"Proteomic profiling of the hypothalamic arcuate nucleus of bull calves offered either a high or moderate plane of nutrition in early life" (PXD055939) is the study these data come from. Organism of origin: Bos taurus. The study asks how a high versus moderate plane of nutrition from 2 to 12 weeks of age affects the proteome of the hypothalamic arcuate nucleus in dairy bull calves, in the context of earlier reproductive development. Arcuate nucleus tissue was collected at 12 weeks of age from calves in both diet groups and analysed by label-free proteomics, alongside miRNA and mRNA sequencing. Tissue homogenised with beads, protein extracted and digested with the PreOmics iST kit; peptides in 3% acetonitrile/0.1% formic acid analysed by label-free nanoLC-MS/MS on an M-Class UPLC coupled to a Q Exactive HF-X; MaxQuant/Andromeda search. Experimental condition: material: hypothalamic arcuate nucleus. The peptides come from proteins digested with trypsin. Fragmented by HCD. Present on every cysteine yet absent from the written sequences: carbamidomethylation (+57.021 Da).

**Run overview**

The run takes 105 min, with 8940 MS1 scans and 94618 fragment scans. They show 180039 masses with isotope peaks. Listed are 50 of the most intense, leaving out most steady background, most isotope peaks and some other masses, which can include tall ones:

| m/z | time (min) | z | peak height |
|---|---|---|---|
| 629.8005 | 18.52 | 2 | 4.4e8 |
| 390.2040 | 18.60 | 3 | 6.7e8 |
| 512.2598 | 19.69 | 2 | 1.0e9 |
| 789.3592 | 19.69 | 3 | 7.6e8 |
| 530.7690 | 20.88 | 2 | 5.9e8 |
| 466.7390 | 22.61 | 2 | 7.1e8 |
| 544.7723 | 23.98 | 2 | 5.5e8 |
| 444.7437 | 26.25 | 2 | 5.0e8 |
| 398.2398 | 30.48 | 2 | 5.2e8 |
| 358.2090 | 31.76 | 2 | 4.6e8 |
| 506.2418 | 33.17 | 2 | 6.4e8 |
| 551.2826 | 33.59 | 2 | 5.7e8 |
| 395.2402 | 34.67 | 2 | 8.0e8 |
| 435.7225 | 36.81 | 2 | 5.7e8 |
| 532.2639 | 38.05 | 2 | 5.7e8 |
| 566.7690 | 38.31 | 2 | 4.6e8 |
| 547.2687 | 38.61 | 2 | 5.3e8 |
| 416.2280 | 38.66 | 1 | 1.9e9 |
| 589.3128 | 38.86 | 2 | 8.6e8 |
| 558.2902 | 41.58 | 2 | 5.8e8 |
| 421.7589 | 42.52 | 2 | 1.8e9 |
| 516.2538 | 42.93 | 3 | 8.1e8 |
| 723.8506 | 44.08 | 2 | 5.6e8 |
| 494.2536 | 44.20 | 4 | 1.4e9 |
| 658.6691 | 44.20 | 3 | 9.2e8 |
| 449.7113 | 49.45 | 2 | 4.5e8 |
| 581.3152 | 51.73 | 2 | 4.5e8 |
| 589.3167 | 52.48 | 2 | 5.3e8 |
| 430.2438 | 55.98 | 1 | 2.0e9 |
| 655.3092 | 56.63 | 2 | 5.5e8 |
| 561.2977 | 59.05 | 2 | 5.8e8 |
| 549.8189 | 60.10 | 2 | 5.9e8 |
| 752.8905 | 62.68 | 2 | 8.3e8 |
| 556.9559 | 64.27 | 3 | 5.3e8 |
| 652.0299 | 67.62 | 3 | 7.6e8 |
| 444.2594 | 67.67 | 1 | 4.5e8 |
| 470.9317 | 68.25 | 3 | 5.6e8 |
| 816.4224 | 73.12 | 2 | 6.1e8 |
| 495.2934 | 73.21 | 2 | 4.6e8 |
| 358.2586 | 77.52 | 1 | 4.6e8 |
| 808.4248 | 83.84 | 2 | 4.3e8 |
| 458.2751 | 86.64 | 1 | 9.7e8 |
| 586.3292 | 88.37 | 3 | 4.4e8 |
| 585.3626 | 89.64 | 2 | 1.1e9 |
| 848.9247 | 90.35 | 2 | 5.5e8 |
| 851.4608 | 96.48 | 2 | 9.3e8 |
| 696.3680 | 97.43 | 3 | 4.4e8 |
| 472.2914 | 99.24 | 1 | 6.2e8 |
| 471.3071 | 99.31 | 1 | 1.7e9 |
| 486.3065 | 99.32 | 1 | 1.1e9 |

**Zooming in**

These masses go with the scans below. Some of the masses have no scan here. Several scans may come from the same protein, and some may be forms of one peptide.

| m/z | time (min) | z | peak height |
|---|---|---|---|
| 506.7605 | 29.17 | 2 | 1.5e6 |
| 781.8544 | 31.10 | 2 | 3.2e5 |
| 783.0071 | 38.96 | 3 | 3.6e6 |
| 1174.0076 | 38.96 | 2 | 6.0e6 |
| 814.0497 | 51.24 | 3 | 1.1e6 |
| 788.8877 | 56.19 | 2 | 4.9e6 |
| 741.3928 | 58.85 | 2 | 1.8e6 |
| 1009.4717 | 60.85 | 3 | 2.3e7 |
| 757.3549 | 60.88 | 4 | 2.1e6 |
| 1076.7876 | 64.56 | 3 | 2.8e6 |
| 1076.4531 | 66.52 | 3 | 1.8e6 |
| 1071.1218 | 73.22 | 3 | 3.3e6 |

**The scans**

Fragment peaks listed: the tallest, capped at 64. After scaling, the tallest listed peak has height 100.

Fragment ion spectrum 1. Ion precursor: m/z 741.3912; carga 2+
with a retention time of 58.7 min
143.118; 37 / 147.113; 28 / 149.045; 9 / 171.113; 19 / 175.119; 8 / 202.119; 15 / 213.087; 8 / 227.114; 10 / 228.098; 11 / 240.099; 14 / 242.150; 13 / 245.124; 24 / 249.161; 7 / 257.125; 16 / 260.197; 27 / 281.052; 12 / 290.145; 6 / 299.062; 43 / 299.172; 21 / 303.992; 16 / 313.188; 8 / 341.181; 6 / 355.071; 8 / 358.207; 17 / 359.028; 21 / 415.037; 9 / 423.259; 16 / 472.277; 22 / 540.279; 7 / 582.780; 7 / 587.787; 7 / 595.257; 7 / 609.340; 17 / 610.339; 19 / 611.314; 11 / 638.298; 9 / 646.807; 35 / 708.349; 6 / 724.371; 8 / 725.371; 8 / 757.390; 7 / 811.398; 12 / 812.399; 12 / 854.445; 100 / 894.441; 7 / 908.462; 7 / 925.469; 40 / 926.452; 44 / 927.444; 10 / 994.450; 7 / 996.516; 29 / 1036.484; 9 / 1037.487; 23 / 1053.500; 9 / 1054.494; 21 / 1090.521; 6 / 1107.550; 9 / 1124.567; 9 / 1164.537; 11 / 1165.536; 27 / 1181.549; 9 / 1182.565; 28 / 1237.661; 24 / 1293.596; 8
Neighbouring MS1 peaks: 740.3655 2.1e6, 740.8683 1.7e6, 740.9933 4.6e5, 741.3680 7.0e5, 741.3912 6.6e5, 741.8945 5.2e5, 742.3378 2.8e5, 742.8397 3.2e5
Peptide call: SR(+0.98)LQAAPGPMPDLK
How sure: 0.90
Also possible: nothing close
Protein: Microtubule-associated protein tau (MAPT, P29172)
Marked peaks:
147.113	y1
260.197	y2
472.277	y4
757.390	y7
854.445	y8
925.469	y9
996.516	y10
1124.567	y11
1237.661	y12
245.124	b2
358.207	b3
1107.550	b11
908.462	y9-17
227.114	b2-18
228.098	b2-17
341.181	b3-17
540.279	b5-17
610.339	b6-18
611.314	b6-17
1090.521	b11-17
313.188	internal LQA
595.257	internal PGPMPD

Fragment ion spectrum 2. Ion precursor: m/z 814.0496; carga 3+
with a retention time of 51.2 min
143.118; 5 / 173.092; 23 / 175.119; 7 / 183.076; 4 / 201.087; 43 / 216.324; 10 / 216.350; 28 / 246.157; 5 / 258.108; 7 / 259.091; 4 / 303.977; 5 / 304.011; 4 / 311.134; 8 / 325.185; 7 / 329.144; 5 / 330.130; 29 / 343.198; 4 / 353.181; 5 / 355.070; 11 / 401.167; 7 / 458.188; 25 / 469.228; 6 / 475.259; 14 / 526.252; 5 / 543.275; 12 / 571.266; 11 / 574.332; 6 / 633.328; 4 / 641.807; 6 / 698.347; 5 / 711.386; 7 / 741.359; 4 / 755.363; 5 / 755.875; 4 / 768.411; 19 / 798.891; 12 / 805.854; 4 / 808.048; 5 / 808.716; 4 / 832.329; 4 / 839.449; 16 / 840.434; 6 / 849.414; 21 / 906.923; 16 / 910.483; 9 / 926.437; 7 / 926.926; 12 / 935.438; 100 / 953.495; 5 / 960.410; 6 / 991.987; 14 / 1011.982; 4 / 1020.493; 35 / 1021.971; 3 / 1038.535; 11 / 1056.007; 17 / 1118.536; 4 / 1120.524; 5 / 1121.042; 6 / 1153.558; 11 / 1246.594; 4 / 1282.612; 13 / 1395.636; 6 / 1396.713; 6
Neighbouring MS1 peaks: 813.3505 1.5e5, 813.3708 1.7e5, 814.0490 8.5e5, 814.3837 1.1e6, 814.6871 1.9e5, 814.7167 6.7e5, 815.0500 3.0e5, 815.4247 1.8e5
Peptide call: AEEAGIGDTSNLEDQAAGHVTQAR
How sure: 0.99
Also possible: nothing close
Protein: Microtubule-associated protein tau (MAPT, P29172)
Marked peaks:
175.119	y1
246.157	y2
475.259	y4
574.332	y5
711.386	y6
768.411	y7
839.449	y8
910.483	y9
1038.535	y10
1153.558	y11
1282.612	y12
641.807	y12^2
698.347	y13^2
755.363	y14^2
798.891	y15^2
849.414	y16^2
906.923	y17^2
935.438	y18^2
991.987	y19^2
1020.493	y20^2
1056.007	y21^2
1120.524	y22^2
201.087	b2
330.130	b3
401.167	b4
458.188	b5
571.266	b6
926.437	y18-18^2
926.926	y18-17^2
1011.982	y20-17^2
183.076	b2-18
173.092	a2
543.275	a6
808.048	precursor-18^3
258.108	internal EAG
259.091	internal EE

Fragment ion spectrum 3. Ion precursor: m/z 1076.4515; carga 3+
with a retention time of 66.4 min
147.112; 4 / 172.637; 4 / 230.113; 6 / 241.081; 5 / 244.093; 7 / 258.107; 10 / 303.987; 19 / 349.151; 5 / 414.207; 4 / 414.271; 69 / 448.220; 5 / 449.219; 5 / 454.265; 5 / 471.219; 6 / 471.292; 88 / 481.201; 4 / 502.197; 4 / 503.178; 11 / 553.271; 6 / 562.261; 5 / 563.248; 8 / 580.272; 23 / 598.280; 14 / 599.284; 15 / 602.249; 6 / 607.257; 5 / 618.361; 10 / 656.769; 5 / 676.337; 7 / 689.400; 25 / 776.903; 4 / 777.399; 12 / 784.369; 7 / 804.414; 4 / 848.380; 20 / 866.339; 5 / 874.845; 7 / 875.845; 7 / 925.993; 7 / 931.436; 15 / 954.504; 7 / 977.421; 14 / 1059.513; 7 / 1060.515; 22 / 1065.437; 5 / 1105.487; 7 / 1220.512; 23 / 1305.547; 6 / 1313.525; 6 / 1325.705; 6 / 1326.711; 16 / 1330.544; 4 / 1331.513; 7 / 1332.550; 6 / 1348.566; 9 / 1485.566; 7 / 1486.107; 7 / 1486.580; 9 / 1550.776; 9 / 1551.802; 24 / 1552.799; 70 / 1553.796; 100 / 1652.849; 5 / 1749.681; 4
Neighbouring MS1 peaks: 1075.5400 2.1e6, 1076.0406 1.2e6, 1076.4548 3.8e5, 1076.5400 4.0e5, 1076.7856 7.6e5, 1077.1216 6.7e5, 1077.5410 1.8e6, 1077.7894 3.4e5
Peptide call: QEFDVMEDHAQGDYTLQDQEGDM(+15.99)DPGLK
How sure: 0.90
Also possible: nothing close
Protein: Microtubule-associated protein tau (MAPT, P29172)
Marked peaks:
147.112	y1
414.271	y4
676.337	y6
848.380	y8
977.421	y9
1105.487	y10
1220.512	y11
1348.566	y12
258.107	b2
1330.544	b11
241.081	b2-17
502.197	b4-18
503.178	b4-17
602.249	b5-17
1313.525	b11-17
656.769	b11-18^2
1485.566	b13-17
1749.681	b15-17
874.845	b15-18^2
230.113	a2
1486.580	b13-17 13C

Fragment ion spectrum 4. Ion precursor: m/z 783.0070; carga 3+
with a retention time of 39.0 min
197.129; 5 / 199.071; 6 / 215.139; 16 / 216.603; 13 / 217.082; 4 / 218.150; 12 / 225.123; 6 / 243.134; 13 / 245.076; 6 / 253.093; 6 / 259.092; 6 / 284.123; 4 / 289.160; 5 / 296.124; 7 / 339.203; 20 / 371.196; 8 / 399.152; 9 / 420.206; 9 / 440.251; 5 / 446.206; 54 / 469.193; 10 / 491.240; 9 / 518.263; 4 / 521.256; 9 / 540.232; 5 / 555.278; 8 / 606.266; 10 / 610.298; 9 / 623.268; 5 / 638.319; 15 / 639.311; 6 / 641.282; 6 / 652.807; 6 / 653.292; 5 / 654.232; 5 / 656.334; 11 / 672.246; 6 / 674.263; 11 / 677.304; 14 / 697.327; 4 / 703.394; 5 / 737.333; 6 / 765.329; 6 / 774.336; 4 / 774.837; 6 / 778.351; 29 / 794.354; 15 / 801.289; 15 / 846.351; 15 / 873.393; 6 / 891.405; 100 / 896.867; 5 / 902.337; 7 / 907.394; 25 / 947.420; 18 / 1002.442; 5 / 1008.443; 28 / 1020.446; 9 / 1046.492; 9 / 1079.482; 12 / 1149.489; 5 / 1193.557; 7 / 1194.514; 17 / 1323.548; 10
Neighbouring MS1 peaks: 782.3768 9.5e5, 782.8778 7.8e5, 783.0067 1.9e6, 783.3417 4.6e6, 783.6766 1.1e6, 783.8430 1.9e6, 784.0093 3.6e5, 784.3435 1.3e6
Peptide call: ESPLQTPADDGSEEPGSETSDAK
How sure: 0.99
Also possible: nothing close
Protein: Microtubule-associated protein tau (MAPT, P29172)
Marked peaks:
218.150	y2
420.206	y4
521.256	y5
737.333	y7
794.354	y8
891.405	y9
446.206	y9^2
1020.446	y10
1149.489	y11
846.351	y17^2
896.867	y18^2
217.082	b2
555.278	b5
873.393	y9-18
1002.442	y10-18
1008.443	y20-18^2
199.071	b2-18
296.124	b3-18
638.319	b6-18
259.092	internal EE
284.123	internal PAD
339.203	internal PLQ
399.152	internal PADD
440.251	internal PLQT
Probably co-isolated: IEQFVYSSPHDNK, charge 2, m/z 782.38; its peaks: b2 243.134, b4 518.263, y5 610.298, y6 697.327, y8 947.420, y9 1046.492, y10 1193.557

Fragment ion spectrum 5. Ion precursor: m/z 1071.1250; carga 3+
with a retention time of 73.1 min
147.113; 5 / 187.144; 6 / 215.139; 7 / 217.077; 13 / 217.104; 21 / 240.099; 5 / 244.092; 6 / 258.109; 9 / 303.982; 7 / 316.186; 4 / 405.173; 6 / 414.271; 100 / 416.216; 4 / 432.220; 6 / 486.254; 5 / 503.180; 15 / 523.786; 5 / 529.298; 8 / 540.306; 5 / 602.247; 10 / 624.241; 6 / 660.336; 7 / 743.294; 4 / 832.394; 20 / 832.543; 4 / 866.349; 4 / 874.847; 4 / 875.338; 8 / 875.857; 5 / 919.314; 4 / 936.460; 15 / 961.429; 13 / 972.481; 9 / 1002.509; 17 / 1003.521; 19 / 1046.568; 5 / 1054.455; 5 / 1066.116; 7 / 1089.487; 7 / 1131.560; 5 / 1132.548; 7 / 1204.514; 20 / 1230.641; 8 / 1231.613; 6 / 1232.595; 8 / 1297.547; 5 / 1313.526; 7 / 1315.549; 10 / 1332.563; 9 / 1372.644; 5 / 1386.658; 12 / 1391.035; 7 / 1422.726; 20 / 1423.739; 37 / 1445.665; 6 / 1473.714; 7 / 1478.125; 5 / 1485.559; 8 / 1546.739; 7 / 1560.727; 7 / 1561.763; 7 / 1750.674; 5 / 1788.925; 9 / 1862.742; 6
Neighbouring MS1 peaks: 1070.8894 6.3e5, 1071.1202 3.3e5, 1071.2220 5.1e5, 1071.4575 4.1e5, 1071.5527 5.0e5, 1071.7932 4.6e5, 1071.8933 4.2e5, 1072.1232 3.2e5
Compared with scan 3, this peptide measures about 15.98 Da lighter. Shared peaks include scan 3's b2, y1 and y4. Shifted by that mass: that scan's y8 to 832.394, y9 to 961.429, y10 to 1089.487, y11 to 1204.514, y12 to 1332.563.
Peptide call: QEFDVMEDHAQGDYTLQDQEGDMDPGLK
How sure: 0.90
Also possible: nothing close
Protein: Microtubule-associated protein tau (MAPT, P29172)
Marked peaks:
147.113	y1
414.271	y4
529.298	y5
660.336	y6
832.394	y8
961.429	y9
1089.487	y10
1204.514	y11
1332.563	y12
1445.665	y13
258.109	b2
405.173	b3
1315.549	y12-17
240.099	b2-18
503.180	b4-17
602.247	b5-17
1485.559	b13-17
874.847	b15-18^2
875.338	b15-17^2
1862.742	b16-17
1391.035	b24-17^2
187.144	internal TL-28
215.139	internal TL
244.092	internal QD

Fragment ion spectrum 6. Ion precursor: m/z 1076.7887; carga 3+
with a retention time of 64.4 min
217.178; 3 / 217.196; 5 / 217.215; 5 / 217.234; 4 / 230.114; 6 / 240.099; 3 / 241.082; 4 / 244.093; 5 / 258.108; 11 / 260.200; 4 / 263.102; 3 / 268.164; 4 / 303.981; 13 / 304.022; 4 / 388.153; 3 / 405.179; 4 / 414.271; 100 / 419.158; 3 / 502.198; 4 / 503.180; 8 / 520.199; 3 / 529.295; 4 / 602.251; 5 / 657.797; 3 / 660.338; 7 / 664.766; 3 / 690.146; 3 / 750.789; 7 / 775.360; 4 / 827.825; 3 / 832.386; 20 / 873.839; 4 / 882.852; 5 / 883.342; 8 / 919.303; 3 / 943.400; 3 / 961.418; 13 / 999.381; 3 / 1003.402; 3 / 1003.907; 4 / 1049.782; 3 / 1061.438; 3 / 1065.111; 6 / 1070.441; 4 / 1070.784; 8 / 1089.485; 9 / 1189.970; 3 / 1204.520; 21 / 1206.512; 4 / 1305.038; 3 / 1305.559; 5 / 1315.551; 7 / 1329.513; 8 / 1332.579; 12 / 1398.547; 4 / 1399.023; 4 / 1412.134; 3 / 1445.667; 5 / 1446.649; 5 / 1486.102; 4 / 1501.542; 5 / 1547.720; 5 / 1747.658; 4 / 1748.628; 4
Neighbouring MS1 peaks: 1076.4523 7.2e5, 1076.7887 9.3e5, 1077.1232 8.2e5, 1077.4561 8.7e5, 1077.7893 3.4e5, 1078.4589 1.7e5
Peptide call: QEFDVM(+15.99)EDHAQGDYTLQDQEGDMDPGLK selected as M+1
How sure: 0.99
Also possible: nothing close
Protein: Microtubule-associated protein tau (MAPT, P29172)
Marked peaks:
260.200	y2
414.271	y4
529.295	y5
660.338	y6
775.360	y7
832.386	y8
961.418	y9
1089.485	y10
1204.520	y11
1332.579	y12
1445.667	y13
1305.038	y23^2
258.108	b2
405.179	b3
520.199	b4
1315.551	y12-17
657.797	y12-18^2
240.099	b2-18
241.082	b2-17
388.153	b3-17
502.198	b4-18
503.180	b4-17
602.251	b5-17
1329.513	b11-17
664.766	b11-18^2
1501.542	b13-17
750.789	b13-18^2
882.852	b15-18^2
883.342	b15-17^2
1003.402	b17-18^2
1003.907	b17-17^2
1061.438	b18-17^2
1189.970	b20-17^2
1398.547	b24-18^2
1399.023	b24-17^2
230.114	a2
1070.441	precursor-18^3
1070.784	precursor-17^3
244.093	internal QD
263.102	internal FD
268.164	internal PGL

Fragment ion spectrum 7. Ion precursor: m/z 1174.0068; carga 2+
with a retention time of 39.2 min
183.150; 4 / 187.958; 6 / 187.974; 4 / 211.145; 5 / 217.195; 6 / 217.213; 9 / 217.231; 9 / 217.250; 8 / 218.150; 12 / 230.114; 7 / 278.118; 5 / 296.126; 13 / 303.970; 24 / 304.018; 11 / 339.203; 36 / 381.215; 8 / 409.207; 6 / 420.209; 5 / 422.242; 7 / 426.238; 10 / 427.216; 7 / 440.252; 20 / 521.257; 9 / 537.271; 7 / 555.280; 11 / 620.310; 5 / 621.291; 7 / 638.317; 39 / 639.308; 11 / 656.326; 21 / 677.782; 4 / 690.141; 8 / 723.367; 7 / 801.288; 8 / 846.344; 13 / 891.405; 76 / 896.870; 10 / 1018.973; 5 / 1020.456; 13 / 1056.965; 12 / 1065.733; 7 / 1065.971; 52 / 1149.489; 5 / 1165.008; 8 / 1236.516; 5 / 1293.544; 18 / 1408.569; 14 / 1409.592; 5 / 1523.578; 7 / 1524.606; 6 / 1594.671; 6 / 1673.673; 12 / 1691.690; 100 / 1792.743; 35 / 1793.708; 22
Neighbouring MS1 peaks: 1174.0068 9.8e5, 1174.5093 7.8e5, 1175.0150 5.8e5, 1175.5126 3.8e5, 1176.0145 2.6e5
The same neutral mass as scan 4, in a different charge state and at about the same time. The peaks in common include scan 4's y2, y4, y5, y9, y10, y11, y17^2 and y18^2.
Peptide call: ESPLQTPADDGSEEPGSETSDAK
How sure: 0.99
Also possible: nothing close
Protein: Microtubule-associated protein tau (MAPT, P29172)
Marked peaks:
218.150	y2
420.209	y4
521.257	y5
891.405	y9
1020.456	y10
1149.489	y11
1236.516	y12
1293.544	y13
1408.569	y14
1691.690	y17
846.344	y17^2
1792.743	y18
896.870	y18^2
1065.971	y21^2
427.216	b4
555.280	b5
656.326	b6
1673.673	y17-18
1056.965	y21-18^2
296.126	b3-18
409.207	b4-18
537.271	b5-18
638.317	b6-18
1165.008	precursor-18^2
183.150	internal PL-28
211.145	internal PL
230.114	internal QT
339.203	internal PLQ
426.238	internal SPLQ
440.252	internal PLQT

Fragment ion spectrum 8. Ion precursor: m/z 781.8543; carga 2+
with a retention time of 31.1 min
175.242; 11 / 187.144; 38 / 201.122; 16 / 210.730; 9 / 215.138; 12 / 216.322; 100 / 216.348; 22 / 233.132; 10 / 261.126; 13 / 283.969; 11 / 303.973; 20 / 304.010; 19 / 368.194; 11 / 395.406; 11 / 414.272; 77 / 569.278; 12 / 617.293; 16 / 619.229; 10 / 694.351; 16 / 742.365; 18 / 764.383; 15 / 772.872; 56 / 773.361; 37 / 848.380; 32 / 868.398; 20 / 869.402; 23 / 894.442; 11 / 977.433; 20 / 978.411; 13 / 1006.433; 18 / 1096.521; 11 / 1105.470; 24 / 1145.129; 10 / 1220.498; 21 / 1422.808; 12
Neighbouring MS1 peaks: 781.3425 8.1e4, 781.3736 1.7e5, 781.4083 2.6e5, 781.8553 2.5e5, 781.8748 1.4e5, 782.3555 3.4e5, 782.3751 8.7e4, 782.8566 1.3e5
Relative to scan 3, the neutral mass is about 1664.64 Da lighter. The peaks in common include that scan's y4, y8, y9, y10 and y11.
Peptide call: TLQDQEGDM(+15.99)DPGLK
How sure: 0.90
Also possible: nothing close
Protein: Microtubule-associated protein tau (MAPT, P29172)
Marked peaks:
414.272	y4
848.380	y8
977.433	y9
1105.470	y10
1220.498	y11
215.138	b2
773.361	y7-18
187.144	a2

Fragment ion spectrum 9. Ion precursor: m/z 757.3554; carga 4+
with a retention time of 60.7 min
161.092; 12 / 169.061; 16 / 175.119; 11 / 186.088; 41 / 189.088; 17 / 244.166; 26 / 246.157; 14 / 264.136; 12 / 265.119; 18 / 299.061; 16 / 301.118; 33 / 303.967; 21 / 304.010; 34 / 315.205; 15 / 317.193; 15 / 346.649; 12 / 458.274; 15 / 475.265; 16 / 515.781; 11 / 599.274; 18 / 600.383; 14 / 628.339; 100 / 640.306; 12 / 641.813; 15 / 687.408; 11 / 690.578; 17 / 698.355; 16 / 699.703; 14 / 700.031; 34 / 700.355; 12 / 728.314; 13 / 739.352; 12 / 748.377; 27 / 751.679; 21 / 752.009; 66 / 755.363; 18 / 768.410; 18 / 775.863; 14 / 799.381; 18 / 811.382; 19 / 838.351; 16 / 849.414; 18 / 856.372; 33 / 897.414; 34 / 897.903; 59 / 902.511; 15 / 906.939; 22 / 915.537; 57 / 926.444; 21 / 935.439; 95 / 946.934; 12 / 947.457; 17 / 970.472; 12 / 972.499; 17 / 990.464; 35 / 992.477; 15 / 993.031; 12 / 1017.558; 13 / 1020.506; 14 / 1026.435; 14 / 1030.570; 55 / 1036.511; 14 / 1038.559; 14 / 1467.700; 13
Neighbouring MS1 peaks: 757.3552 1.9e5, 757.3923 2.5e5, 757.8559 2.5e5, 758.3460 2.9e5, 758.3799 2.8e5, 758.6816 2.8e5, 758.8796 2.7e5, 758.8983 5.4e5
Relative to scan 2, this peptide measures about 586.27 Da heavier. The peaks in common include that scan's y10, y12^2, y13^2, y14^2, y16^2, y17^2, y18^2 and y20^2.
Peptide call: STPTAEAEEAGIGDTSNLEDQAAGHVTQAR
How sure: 0.90
Also possible: nothing close
Protein: a variant or close relative of Microtubule-associated protein tau (MAPT, P29172)
Marked peaks:
175.119	y1
246.157	y2
475.265	y4
768.410	y7
1038.559	y10
641.813	y12^2
698.355	y13^2
755.363	y14^2
849.414	y16^2
906.939	y17^2
935.439	y18^2
1020.506	y20^2
189.088	b2
926.444	y18-18^2
640.306	b7-18
1026.435	b11-18
161.092	a2

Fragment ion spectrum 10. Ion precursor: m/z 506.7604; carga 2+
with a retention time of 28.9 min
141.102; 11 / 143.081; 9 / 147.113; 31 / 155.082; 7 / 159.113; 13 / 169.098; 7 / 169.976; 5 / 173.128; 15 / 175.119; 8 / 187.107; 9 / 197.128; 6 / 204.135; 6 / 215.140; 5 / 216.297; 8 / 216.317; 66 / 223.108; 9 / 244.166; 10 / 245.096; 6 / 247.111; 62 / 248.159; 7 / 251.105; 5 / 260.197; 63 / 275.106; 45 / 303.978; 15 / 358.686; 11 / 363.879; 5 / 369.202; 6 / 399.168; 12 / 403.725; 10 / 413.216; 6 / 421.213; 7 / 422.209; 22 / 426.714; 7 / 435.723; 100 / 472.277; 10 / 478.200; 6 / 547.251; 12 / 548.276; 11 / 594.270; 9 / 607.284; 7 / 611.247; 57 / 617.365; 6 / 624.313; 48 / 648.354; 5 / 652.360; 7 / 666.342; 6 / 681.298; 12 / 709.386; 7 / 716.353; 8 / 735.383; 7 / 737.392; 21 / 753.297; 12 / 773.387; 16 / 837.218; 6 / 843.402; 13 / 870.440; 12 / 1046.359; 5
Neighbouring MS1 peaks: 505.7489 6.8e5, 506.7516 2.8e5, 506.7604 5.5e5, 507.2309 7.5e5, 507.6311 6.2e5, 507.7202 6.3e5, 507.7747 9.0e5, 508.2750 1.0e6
Relative to scan 1, this peptide measures about 469.26 Da lighter. Recurring here: that scan's y1, y2 and y4.
Peptide call: AAPGPM(+15.99)PDLK
How sure: 0.85
Also possible: AAPGP(+15.99)MPDLK (prob. 0.10)
The peaks do not settle the modification site.
Protein: Microtubule-associated protein tau (MAPT, P29172)
Marked peaks (first sequence):
147.113	y1
260.197	y2
472.277	y4
358.686	y6^2
773.387	y7
870.440	y8
435.723	y8^2
143.081	b2
709.386	y7-64
403.725	y8-64^2
426.714	y8-18^2
399.168	internal PGPM(+15.99)
611.247	internal PGPM(+15.99)PD

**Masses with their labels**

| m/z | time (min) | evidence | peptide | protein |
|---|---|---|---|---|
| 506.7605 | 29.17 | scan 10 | AAPGPM(+15.99)PDLK (site uncertain) | MAPT |
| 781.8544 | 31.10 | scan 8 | TLQDQEGDM(+15.99)DPGLK | MAPT |
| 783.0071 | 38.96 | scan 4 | ESPLQTPADDGSEEPGSETSDAK | MAPT |
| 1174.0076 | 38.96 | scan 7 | ESPLQTPADDGSEEPGSETSDAK | MAPT |
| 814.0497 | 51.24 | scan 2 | AEEAGIGDTSNLEDQAAGHVTQAR | MAPT |
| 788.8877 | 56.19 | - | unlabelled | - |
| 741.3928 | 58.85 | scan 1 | SR(+0.98)LQAAPGPMPDLK | MAPT |
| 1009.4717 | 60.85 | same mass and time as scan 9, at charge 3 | STPTAEAEEAGIGDTSNLEDQAAGHVTQAR | a variant or close relative of MAPT |
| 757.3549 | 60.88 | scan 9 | STPTAEAEEAGIGDTSNLEDQAAGHVTQAR | a variant or close relative of MAPT |
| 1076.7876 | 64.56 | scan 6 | QEFDVM(+15.99)EDHAQGDYTLQDQEGDMDPGLK selected as M+1 | MAPT |
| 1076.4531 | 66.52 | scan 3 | QEFDVMEDHAQGDYTLQDQEGDM(+15.99)DPGLK | MAPT |
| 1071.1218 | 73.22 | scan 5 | QEFDVMEDHAQGDYTLQDQEGDMDPGLK | MAPT |

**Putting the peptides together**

- Scans 1, 2, 3, 4, 5, 6, 7, 8, 9 and 10: 7 peptides of Microtubule-associated protein tau (MAPT, P29172) or of its close relatives.